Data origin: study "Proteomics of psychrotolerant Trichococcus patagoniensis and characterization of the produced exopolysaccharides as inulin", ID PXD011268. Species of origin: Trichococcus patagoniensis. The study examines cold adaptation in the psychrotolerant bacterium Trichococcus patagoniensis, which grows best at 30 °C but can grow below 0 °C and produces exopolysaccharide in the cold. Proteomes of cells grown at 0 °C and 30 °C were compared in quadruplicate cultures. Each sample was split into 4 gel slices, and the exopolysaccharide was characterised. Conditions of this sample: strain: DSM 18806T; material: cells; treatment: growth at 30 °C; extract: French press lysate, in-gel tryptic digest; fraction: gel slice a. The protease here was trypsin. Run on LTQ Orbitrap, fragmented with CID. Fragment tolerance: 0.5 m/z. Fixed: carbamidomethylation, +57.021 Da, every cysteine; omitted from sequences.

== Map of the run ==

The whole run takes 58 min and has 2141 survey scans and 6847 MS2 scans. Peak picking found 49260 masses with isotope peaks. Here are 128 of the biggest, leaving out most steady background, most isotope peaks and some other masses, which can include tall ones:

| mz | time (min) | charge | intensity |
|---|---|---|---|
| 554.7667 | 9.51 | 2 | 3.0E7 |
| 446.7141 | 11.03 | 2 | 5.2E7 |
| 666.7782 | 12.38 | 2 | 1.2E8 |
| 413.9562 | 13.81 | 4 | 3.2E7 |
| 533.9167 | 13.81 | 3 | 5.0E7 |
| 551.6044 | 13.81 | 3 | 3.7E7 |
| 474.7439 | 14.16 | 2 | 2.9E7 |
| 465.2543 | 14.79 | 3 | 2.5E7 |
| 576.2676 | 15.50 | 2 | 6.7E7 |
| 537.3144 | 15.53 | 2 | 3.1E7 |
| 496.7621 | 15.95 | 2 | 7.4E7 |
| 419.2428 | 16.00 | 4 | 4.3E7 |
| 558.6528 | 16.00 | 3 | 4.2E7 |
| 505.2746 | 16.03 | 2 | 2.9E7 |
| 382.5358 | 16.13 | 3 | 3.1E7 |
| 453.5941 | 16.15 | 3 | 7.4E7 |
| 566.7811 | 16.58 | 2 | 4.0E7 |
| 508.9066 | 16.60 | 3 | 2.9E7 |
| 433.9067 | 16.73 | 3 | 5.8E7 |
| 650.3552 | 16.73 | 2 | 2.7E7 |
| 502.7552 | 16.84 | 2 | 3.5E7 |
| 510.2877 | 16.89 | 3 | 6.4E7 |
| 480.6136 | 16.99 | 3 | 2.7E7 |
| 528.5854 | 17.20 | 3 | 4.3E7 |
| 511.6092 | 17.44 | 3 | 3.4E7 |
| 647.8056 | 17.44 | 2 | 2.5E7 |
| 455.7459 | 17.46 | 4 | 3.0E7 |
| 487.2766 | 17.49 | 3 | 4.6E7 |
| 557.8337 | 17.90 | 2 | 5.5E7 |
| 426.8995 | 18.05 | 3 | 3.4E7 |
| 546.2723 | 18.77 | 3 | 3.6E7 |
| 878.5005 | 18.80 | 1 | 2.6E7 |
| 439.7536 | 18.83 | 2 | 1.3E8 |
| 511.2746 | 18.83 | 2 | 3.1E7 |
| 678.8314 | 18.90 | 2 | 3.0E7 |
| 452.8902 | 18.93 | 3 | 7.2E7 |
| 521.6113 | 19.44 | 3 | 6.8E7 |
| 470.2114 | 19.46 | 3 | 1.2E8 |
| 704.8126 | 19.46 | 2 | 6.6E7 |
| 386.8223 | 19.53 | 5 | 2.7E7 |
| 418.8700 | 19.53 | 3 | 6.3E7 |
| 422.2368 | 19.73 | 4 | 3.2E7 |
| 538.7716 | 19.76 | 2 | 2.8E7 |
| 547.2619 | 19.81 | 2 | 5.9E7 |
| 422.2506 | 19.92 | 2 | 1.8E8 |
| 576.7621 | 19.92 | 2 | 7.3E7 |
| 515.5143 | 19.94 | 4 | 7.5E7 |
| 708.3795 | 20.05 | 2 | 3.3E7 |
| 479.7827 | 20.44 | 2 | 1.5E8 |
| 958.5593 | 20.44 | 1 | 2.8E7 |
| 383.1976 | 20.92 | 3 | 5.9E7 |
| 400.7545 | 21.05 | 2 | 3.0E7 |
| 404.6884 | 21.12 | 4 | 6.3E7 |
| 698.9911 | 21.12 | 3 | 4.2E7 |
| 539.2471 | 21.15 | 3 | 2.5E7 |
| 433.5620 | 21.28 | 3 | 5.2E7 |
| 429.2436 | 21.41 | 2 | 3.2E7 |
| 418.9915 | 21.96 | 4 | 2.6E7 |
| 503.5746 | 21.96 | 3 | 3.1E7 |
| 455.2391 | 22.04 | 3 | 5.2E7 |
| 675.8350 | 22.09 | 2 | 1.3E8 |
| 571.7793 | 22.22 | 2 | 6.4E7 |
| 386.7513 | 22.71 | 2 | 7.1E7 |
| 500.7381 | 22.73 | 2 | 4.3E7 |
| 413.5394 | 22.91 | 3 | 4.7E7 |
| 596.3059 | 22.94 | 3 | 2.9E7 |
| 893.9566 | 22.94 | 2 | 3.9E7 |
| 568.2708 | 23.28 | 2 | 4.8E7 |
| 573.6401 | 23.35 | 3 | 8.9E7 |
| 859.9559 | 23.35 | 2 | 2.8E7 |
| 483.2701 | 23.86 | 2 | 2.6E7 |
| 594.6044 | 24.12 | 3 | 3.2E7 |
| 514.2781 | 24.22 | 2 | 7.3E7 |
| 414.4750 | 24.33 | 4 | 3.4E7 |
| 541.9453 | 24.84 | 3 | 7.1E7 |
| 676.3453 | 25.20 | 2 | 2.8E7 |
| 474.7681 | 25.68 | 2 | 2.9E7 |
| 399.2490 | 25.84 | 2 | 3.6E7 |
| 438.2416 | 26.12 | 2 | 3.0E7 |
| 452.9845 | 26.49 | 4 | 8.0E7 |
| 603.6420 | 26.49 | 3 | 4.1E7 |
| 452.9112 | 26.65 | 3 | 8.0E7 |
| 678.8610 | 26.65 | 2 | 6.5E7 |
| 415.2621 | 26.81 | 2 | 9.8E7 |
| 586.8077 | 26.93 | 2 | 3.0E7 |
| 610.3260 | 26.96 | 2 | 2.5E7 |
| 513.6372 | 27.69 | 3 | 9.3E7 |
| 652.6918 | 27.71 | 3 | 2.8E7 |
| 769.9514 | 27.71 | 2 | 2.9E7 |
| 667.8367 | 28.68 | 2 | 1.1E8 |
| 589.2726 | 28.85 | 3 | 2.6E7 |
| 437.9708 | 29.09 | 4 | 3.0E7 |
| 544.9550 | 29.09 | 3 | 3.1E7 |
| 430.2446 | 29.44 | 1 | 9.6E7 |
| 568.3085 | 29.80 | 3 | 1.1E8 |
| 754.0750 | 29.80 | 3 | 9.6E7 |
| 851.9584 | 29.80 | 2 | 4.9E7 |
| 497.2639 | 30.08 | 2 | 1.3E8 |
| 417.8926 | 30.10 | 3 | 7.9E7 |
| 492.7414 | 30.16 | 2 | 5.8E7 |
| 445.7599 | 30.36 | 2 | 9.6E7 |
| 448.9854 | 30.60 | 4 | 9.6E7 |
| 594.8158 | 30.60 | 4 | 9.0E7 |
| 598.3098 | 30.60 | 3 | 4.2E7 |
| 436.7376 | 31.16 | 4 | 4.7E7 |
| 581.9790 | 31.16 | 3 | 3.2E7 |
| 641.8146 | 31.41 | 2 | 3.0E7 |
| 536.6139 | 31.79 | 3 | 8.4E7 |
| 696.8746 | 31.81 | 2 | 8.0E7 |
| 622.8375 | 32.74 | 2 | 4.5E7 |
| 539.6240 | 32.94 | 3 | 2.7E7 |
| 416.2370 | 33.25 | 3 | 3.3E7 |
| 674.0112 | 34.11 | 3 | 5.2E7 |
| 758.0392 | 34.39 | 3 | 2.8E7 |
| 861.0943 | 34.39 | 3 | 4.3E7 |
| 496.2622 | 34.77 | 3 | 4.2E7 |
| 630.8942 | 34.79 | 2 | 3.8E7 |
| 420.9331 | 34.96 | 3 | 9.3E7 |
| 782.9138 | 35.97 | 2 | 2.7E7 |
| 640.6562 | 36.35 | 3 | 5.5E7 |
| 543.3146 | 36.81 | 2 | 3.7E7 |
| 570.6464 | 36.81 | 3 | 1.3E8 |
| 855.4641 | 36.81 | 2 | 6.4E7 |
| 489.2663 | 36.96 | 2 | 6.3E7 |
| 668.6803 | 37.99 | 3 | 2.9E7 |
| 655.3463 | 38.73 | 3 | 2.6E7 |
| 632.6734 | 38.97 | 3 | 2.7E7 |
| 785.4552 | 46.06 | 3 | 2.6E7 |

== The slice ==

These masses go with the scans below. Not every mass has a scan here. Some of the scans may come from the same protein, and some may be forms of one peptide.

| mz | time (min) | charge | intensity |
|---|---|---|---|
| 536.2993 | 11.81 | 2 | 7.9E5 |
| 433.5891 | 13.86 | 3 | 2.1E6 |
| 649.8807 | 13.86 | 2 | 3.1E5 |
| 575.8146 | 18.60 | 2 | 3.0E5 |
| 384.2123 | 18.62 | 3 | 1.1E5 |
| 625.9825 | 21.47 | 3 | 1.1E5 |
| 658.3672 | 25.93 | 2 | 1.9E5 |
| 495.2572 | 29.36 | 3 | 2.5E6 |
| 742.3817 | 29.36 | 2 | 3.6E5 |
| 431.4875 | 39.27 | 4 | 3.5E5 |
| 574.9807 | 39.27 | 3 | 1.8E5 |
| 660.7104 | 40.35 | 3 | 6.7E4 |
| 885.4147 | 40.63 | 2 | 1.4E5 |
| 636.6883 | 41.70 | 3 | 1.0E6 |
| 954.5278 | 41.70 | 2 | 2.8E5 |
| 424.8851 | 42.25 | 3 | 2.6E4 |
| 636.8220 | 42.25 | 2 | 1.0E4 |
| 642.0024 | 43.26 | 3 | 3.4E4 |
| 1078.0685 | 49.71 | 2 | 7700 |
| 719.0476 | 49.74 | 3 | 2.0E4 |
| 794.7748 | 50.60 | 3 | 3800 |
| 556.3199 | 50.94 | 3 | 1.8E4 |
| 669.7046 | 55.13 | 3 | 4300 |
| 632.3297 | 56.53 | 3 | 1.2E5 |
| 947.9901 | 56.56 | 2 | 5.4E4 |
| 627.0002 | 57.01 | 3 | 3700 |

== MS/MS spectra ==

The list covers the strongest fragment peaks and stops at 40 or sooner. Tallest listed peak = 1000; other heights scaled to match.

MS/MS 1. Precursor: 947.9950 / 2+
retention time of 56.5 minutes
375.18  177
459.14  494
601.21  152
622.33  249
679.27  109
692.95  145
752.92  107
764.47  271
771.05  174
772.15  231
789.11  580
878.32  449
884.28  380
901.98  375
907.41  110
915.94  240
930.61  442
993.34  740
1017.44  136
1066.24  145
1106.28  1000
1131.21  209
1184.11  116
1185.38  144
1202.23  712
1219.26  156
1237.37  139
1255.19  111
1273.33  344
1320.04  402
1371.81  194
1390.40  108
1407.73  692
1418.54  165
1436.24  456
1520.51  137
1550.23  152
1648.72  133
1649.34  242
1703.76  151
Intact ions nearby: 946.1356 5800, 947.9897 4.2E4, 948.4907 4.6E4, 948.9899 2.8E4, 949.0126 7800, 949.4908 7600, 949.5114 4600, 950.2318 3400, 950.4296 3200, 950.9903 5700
Assigned peaks: 459.14 -> y4, 622.33 -> y5 +Y, 692.95 -> y6 +A, 878.32 -> y8 +NA, 993.34 -> y9 +D, 1106.28 -> y10 +L, 1219.26 -> y11 +L, 1407.73 -> y13 +ST, 1520.51 -> y14 +L, 375.18 -> b3 +M[+15.9949]NL, 789.11 -> b7, 1017.44 -> b9 +LD, 1131.21 -> b10 +N, 1202.23 -> b11 +A, 1273.33 -> b12 +A, 1436.24 -> b13 +Y, 1649.34 -> b15 +NV, 601.21 -> y11-H2O²⁺, 1390.40 -> y13-NH3, 771.05 -> b7-H2O, 772.15 -> b7-NH3, 884.28 -> b8-H2O, 1185.38 -> b11-NH3, 1255.19 -> b12-H2O, 1418.54 -> b13-H2O, 1703.76 -> b16-NH3
Leading candidate: M[+15.9949]NLLSTLLDNAAYNVAR 99%
Source protein: Phenylalanine--tRNA ligase beta subunit (pheT, A0A2T5IKM8)

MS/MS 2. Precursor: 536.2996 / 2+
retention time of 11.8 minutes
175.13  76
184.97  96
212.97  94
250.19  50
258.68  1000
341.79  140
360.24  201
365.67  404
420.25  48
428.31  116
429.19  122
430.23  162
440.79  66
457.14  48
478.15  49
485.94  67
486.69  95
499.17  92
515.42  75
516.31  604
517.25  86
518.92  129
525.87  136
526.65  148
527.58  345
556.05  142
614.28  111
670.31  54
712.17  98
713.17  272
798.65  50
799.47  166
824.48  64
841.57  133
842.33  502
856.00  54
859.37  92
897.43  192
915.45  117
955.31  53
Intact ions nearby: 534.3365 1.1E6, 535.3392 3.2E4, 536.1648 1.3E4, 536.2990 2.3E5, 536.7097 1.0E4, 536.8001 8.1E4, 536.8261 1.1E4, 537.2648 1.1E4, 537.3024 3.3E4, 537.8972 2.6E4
Assigned peaks: 175.13 -> y1 +R, 360.24 -> y3 +QG, 516.31 -> y4 +R, 258.68 -> y4²⁺, 365.67 -> y6²⁺ +VD, 859.37 -> y7 +E, 430.23 -> y7²⁺, 486.69 -> y8²⁺ +I, 212.97 -> b2 +VI, 556.05 -> b5 +EVD, 712.17 -> b6 +R, 897.43 -> b8 +QG, 499.17 -> y4-NH3, 713.17 -> y6-NH3, 842.33 -> y7-NH3, 955.31 -> y8-NH3, 184.97 -> a2, 517.25 -> y4 isotope
Leading candidate: VIEVDRQGR 99%
Source protein: Polyribonucleotide nucleotidyltransferase (pnp, A0A2T5IRH4)

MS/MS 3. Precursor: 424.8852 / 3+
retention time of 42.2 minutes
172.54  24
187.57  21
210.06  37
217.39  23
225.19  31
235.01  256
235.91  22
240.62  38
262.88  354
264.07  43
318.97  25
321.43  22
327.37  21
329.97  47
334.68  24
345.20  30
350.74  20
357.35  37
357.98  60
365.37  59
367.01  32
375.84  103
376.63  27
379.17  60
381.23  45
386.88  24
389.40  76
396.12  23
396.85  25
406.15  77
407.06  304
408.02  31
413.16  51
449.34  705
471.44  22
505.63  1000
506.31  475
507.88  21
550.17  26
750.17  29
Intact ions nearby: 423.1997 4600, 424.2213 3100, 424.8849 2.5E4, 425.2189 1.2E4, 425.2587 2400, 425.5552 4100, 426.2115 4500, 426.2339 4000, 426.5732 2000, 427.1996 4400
Assigned peaks: 750.17 -> y6, 449.34 -> y7²⁺ +F, 505.63 -> y8²⁺ +L, 262.88 -> b2 +DF, 357.98 -> b3-H2O, 235.01 -> a2, 375.84 -> y6²⁺ or b3
Leading candidate: DFLFNFDKAR 99%
Source protein: DNA primase (dnaG, A0A2T5ILN2)

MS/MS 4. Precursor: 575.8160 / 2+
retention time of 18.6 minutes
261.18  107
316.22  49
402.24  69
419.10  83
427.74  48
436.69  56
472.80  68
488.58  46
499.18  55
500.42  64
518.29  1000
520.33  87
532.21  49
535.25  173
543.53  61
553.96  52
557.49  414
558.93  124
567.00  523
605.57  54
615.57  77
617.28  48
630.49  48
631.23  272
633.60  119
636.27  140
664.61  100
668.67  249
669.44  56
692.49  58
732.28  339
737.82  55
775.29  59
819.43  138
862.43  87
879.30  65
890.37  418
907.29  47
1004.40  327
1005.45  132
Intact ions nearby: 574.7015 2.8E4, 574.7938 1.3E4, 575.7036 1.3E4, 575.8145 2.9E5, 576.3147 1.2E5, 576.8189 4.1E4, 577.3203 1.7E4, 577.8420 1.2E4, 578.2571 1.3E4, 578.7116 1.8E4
Assigned peaks: 261.18 -> y2 +NK, 520.33 -> y5 +TSA, 879.30 -> y8 +FVI, 631.23 -> b5, 819.43 -> b7 +TS, 890.37 -> b8 +A, 1004.40 -> b9 +N, 419.10 -> y4 or b3, 518.29 -> b4 or y9²⁺, 732.28 -> y7 or b6, 862.43 -> y8-NH3 or a8, 567.00 -> precursor-H2O²⁺, 1005.45 -> b9 isotope
Leading candidate: DRFVITSANK 99%
Source protein: Carbohydrate ABC transporter substrate-binding protein (CUT1 family) (C8U37_11028, A0A2T5IJY1)

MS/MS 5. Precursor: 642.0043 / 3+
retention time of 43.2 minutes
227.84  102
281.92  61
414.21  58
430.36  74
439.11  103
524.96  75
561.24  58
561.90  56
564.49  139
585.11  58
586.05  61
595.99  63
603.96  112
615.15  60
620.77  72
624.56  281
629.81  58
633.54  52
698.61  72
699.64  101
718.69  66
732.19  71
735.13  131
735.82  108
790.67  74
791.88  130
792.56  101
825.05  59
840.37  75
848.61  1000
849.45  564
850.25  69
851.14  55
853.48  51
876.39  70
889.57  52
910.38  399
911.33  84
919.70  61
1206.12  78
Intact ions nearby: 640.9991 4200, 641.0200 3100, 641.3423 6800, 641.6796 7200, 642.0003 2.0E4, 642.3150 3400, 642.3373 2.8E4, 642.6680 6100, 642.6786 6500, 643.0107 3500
Assigned peaks: nothing assigned
Leading candidate: unknown

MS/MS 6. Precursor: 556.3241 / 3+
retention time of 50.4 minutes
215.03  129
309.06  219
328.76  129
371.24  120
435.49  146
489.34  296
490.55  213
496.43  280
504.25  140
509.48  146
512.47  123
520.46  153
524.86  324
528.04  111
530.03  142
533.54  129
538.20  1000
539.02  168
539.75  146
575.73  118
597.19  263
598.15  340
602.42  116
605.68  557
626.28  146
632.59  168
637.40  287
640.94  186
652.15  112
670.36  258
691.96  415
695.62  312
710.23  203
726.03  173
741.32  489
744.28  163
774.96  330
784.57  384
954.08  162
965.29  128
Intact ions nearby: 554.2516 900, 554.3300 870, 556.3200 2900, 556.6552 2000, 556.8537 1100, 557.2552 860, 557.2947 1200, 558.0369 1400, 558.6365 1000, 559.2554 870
Assigned peaks: 670.36 -> y12²⁺, 598.15 -> b11²⁺, 626.28 -> b12²⁺ +G, 524.86 -> b10-H2O²⁺
Leading candidate: SQLPLIEAITQGQLR 90%
Source protein: Large ribosomal subunit protein bL19 (rplS, A0A2T5IAE0)

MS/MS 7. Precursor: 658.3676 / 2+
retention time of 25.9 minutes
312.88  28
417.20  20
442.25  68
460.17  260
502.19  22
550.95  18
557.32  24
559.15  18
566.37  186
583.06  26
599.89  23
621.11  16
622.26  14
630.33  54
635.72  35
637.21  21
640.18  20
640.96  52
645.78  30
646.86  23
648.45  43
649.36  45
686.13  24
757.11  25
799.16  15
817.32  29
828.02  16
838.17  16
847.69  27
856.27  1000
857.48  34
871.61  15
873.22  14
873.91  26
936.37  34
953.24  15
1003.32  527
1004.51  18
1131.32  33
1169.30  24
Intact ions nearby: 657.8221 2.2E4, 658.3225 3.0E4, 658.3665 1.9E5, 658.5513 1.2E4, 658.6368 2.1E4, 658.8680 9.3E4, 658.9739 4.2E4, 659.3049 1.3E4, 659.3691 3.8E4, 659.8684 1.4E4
Assigned peaks: 559.15 -> y5, 630.33 -> y6 +A, 856.27 -> y8 +PE, 1003.32 -> y9 +F, 502.19 -> y9²⁺, 1131.32 -> y10 +K, 566.37 -> y10²⁺, 312.88 -> b3 +ALK, 460.17 -> b4 +F, 686.13 -> b6 +PE, 757.11 -> b7 +A, 1169.30 -> b11, 442.25 -> b4-H2O, 936.37 -> b9-NH3, 649.36 -> precursor-H2O²⁺, 1004.51 -> y9 isotope
Leading candidate: ALKFPEAPVSEK 99%
Source protein: Phenylalanine--tRNA ligase beta subunit (pheT, A0A2T5IKM8)

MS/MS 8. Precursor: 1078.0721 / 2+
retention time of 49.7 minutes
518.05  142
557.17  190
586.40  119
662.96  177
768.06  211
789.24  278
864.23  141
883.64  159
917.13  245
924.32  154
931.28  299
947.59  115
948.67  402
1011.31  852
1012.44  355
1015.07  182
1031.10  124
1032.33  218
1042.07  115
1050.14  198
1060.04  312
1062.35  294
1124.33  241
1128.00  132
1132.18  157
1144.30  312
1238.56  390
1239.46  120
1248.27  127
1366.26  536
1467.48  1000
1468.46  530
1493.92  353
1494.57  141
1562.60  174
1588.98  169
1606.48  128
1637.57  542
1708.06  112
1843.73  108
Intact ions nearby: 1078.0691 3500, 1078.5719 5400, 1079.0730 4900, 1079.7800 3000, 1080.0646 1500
Assigned peaks: 924.32 -> y8, 1011.31 -> y9 +S, 1124.33 -> y10 +I, 1238.56 -> y11 +N, 1366.26 -> y12 +Q, 1467.48 -> y13 +T, 1637.57 -> y15 +GL, 883.64 -> y17²⁺ +GA, 947.59 -> y18²⁺ +E, 518.05 -> b5, 789.24 -> b8 +GLT, 917.13 -> b9 +Q, 1031.10 -> b10 +N, 1144.30 -> b11 +I, 1606.48 -> b15, 1562.60 -> y14-H2O, 557.17 -> b6-H2O, 1012.44 -> y9 isotope, 1239.46 -> y11 isotope, 1468.46 -> y13 isotope
Leading candidate: FLEGAGLTQNISYVLTTAEK 99%
Source protein: Phenylalanine--tRNA ligase beta subunit (pheT, A0A2T5IKM8)

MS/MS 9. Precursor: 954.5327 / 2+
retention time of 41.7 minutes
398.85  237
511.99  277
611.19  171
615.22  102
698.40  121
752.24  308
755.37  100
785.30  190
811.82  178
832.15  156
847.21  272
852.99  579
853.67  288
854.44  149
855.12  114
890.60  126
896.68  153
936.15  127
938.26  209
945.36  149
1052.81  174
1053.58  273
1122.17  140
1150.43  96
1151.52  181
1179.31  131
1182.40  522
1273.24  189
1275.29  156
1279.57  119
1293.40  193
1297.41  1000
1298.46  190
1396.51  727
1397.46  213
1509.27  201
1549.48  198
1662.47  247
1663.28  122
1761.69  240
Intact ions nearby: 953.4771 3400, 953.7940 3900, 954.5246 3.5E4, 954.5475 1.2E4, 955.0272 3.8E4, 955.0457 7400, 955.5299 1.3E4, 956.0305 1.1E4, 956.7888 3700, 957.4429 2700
Assigned peaks: 615.22 -> y5, 752.24 -> y6 +H, 852.99 -> y7 +T, 1053.58 -> y9 +TV, 1182.40 -> y10 +E, 1297.41 -> y11 +D, 1396.51 -> y12 +V, 755.37 -> y13²⁺ +L, 811.82 -> y14²⁺ +L, 847.21 -> y15²⁺ +A, 896.68 -> y16²⁺ +V, 398.85 -> b4, 511.99 -> b5 +L, 611.19 -> b6 +V, 855.12 -> b8 +DE, 1293.40 -> b12, 1549.48 -> b14 +QQ, 1662.47 -> b15 +I, 1761.69 -> b16 +V, 938.26 -> b9-H2O, 1275.29 -> b12-H2O, 945.36 -> precursor-H2O²⁺, 1298.46 -> y11 isotope, 1397.46 -> y12 isotope, 1663.28 -> b15 isotope
Leading candidate: DVALLVDETVTHQQIVK 99%
Source protein: Phenylalanine--tRNA ligase beta subunit (pheT, A0A2T5IKM8)

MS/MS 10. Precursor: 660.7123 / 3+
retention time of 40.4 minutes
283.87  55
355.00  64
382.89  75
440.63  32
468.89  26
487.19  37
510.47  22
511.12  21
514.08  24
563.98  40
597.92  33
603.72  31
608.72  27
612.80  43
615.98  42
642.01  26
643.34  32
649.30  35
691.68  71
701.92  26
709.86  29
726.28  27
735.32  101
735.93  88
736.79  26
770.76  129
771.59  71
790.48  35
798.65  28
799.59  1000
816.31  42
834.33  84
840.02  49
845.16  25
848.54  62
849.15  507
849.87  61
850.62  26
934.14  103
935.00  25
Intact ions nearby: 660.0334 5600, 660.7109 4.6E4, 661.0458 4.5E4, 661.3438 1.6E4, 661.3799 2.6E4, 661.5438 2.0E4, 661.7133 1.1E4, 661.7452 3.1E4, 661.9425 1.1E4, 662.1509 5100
Assigned peaks: 612.80 -> y11²⁺, 691.68 -> y13²⁺ +GT, 735.32 -> y14²⁺ +S, 770.76 -> y15²⁺ +A, 799.59 -> y16²⁺ +G, 934.14 -> y19²⁺ +GIV, 382.89 -> b4, 511.12 -> b6 +GA, 735.93 -> b16²⁺, 849.15 -> y17²⁺ or b18²⁺
Leading candidate: IGIVGASGTGIQEVSTLIHK 90%
Source protein: FdrA protein (C8U37_12130, A0A2T5ICQ5)

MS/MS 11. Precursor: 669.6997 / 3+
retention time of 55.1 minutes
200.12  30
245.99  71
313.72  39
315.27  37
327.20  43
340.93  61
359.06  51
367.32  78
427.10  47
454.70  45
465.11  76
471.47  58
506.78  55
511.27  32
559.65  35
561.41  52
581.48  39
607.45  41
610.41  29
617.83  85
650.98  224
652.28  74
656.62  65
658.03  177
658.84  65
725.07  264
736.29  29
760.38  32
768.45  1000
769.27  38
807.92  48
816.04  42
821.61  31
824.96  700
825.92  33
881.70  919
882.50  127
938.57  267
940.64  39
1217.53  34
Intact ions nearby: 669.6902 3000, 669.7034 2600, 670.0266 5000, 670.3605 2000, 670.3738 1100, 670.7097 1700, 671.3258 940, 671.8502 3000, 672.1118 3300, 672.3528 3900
Assigned peaks: 821.61 -> y7, 561.41 -> y10²⁺ +DNA, 617.83 -> y11²⁺ +L, 725.07 -> y13²⁺ +TL, 768.45 -> y14²⁺ +S, 824.96 -> y15²⁺ +L, 881.70 -> y16²⁺ +L, 938.57 -> y17²⁺ +N, 245.99 -> b2 +MN, 359.06 -> b3 +L, 816.04 -> y15-H2O²⁺
Leading candidate: MNLLSTLLDNAAYNVARK 90%
Source protein: Phenylalanine--tRNA ligase beta subunit (pheT, A0A2T5IKM8)

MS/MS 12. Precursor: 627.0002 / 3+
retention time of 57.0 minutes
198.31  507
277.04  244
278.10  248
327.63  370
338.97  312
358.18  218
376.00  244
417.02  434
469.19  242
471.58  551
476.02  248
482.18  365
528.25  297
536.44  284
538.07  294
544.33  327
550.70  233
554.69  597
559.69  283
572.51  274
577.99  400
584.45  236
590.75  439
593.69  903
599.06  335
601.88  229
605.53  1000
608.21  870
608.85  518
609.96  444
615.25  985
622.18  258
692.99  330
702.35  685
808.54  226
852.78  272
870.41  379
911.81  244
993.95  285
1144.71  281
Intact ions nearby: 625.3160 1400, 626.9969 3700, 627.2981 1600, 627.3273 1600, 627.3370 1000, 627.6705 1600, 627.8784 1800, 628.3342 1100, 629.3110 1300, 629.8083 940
Assigned peaks: 993.95 -> y9, 559.69 -> b5, 327.63 -> y3-H2O, 702.35 -> b13-H2O²⁺
Leading candidate: MNLLSTLLDNAAYNVAR 90%
Source protein: Phenylalanine--tRNA ligase beta subunit (pheT, A0A2T5IKM8)

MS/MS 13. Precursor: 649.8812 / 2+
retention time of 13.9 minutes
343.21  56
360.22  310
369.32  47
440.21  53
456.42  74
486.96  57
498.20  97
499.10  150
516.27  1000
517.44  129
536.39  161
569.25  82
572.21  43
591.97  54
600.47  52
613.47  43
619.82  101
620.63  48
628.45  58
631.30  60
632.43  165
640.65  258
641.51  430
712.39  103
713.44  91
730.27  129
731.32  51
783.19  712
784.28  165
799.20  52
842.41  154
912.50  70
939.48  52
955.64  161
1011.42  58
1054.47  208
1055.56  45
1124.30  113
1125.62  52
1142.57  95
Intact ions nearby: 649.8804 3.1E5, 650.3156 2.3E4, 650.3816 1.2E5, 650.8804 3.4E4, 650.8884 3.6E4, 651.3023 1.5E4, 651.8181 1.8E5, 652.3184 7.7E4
Compared with scan 2, this peptide measures about 227.16 Da heavier. Recurring here: scan 2's y3, y4 and y8²⁺. Moved by the same mass: scan 2's b2 to 440.21 (b4 here), b5 to 783.19 (b7 here), b6 to 939.48 (b8 here), b8 to 1124.30 (b10 here).
Assigned peaks: 360.22 -> y3 +QGR, 516.27 -> y4 +R, 631.30 -> y5 +D, 730.27 -> y6 +V, 486.96 -> y8²⁺ +IE, 536.39 -> y9²⁺ +V, 600.47 -> y10²⁺ +K, 440.21 -> b4, 569.25 -> b5 +E, 783.19 -> b7 +VD, 939.48 -> b8 +R, 1124.30 -> b10 +QG, 343.21 -> y3-NH3, 498.20 -> y4-H2O, 499.10 -> y4-NH3, 712.39 -> y6-H2O, 842.41 -> y7-NH3, 1054.47 -> y9-NH3, 640.65 -> precursor-H2O²⁺, 517.44 -> y4 isotope, 731.32 -> y6 isotope, 784.28 -> b7 isotope, 1055.56 -> y9-NH3 isotope
Leading candidate: VKVIEVDRQGR 99%
Source protein: Polyribonucleotide nucleotidyltransferase (pnp, A0A2T5IRH4)

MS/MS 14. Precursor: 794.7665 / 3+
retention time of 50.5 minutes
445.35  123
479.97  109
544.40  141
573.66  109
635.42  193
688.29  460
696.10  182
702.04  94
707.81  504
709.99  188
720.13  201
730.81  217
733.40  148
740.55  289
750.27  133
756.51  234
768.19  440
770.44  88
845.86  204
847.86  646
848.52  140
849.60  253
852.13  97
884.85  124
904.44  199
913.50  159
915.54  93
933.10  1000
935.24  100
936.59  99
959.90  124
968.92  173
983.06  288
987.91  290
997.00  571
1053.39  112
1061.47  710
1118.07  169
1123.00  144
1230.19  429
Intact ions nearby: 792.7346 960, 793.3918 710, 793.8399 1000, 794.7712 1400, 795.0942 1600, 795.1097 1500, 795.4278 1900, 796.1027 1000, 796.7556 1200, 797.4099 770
Assigned peaks: 733.40 -> y13²⁺, 847.86 -> y15²⁺ +TQ, 904.44 -> y16²⁺ +L, 933.10 -> y17²⁺ +G, 968.92 -> y18²⁺ +A, 997.00 -> y19²⁺ +G, 1061.47 -> y20²⁺ +E, 1118.07 -> y21²⁺ +L, 688.29 -> b7, 445.35 -> y8²⁺ or y12-H2O³⁺
Leading candidate: FLEGAGLTQNISYVLTTAEKAR 90%
Source protein: Phenylalanine--tRNA ligase beta subunit (pheT, A0A2T5IKM8)

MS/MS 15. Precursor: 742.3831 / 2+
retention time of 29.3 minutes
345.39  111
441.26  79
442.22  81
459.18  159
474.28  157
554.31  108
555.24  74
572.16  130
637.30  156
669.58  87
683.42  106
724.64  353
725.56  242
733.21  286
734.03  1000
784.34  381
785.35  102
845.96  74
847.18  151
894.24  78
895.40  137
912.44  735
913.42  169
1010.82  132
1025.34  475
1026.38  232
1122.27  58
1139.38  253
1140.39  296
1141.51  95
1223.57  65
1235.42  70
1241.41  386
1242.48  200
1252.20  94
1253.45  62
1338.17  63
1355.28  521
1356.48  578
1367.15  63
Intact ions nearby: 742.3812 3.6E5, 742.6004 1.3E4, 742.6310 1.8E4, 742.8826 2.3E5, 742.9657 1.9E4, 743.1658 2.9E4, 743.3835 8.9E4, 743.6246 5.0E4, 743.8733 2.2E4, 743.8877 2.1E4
Assigned peaks: 345.39 -> y3 +IGR, 474.28 -> y4 +E, 637.30 -> y5 +Y, 784.34 -> y6 +F, 912.44 -> y7 +Q, 1025.34 -> y8 +I, 1140.39 -> y9 +D, 1241.41 -> y10 +T, 1355.28 -> y11 +N, 459.18 -> b4, 572.16 -> b5 +I, 847.18 -> b7 +QF, 1139.38 -> b9 +YE, 894.24 -> y7-H2O, 895.40 -> y7-NH3, 1223.57 -> y10-H2O, 441.26 -> b4-H2O, 442.22 -> b4-NH3, 554.31 -> b5-H2O, 1235.42 -> b10-NH3, 733.21 -> precursor-H2O²⁺, 785.35 -> y6 isotope, 913.42 -> y7 isotope, 1026.38 -> y8 isotope, 1141.51 -> y9 isotope, 1242.48 -> y10 isotope
Leading candidate: KNTDIQFYEIGR 99%
Source protein: Phenylalanine--tRNA ligase beta subunit (pheT, A0A2T5IKM8)

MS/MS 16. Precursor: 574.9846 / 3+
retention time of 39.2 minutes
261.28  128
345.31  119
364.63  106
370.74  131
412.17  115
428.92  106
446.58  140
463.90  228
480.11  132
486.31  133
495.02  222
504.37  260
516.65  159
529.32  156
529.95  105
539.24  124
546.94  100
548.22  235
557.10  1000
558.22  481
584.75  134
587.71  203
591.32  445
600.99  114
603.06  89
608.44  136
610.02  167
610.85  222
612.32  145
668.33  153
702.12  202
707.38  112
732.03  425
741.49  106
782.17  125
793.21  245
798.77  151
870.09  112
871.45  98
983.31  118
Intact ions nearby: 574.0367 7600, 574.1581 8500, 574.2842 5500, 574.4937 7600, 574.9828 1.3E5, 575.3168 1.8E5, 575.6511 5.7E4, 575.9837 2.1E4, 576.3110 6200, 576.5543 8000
Assigned peaks: 608.44 -> y5, 668.33 -> y11²⁺, 732.03 -> y12²⁺ +K, 261.28 -> b2 +FL, 504.37 -> b4 +KD, 370.74 -> b6²⁺ +VH, 591.32 -> y5-NH3, 486.31 -> b4-H2O
Leading candidate: FLKDVHLFDIYQGK 99%
Source protein: Phenylalanine--tRNA ligase beta subunit (pheT, A0A2T5IKM8)

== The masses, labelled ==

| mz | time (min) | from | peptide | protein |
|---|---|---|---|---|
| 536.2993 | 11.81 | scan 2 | VIEVDRQGR | pnp |
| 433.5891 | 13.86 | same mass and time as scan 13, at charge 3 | VKVIEVDRQGR | pnp |
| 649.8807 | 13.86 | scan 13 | VKVIEVDRQGR | pnp |
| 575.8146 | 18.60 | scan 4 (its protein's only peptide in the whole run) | DRFVITSANK | Carbohydrate ABC transporter substrate-binding protein (CUT1 family) (A0A2T5IJY1) (rests on one peptide) |
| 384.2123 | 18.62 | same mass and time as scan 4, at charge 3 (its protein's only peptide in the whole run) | DRFVITSANK | Carbohydrate ABC transporter substrate-binding protein (CUT1 family) (A0A2T5IJY1) (rests on one peptide) |
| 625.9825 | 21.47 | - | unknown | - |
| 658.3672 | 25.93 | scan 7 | ALKFPEAPVSEK | pheT |
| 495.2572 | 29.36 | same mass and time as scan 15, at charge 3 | KNTDIQFYEIGR | pheT |
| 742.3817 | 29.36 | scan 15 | KNTDIQFYEIGR | pheT |
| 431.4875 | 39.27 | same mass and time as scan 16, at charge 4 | FLKDVHLFDIYQGK | pheT |
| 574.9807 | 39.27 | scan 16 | FLKDVHLFDIYQGK | pheT |
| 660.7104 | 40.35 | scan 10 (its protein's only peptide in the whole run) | IGIVGASGTGIQEVSTLIHK | FdrA protein (A0A2T5ICQ5) (rests on one peptide) |
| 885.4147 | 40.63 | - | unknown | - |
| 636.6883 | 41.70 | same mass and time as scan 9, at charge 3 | DVALLVDETVTHQQIVK | pheT |
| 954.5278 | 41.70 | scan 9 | DVALLVDETVTHQQIVK | pheT |
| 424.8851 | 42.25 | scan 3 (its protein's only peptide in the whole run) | DFLFNFDKAR | dnaG (rests on one peptide) |
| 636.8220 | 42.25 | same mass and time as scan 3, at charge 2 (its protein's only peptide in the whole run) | DFLFNFDKAR | dnaG (rests on one peptide) |
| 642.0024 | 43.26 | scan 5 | unknown | - |
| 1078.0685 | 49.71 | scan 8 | FLEGAGLTQNISYVLTTAEK | pheT |
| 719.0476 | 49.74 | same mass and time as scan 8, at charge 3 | FLEGAGLTQNISYVLTTAEK | pheT |
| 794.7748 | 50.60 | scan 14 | FLEGAGLTQNISYVLTTAEKAR | pheT |
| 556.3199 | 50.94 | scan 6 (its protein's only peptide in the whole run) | SQLPLIEAITQGQLR | rplS (rests on one peptide) |
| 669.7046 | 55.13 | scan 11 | MNLLSTLLDNAAYNVARK | pheT |
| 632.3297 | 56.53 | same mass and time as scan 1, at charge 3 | M[+15.9949]NLLSTLLDNAAYNVAR | pheT |
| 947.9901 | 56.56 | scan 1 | M[+15.9949]NLLSTLLDNAAYNVAR | pheT |
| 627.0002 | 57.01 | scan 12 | MNLLSTLLDNAAYNVAR | pheT |

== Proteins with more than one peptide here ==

- Scans 1, 7, 8, 9, 11, 12, 14, 15 and 16: 8 peptides of Phenylalanine--tRNA ligase beta subunit (pheT, A0A2T5IKM8). These scans cover residues 193-204, 509-530, 555-583, 719-735 and 744-757 of its 804 residues.
- Scans 2 and 13: 2 peptides of Polyribonucleotide nucleotidyltransferase (pnp, A0A2T5IRH4). These scans cover residues 678-688 of its 702 residues.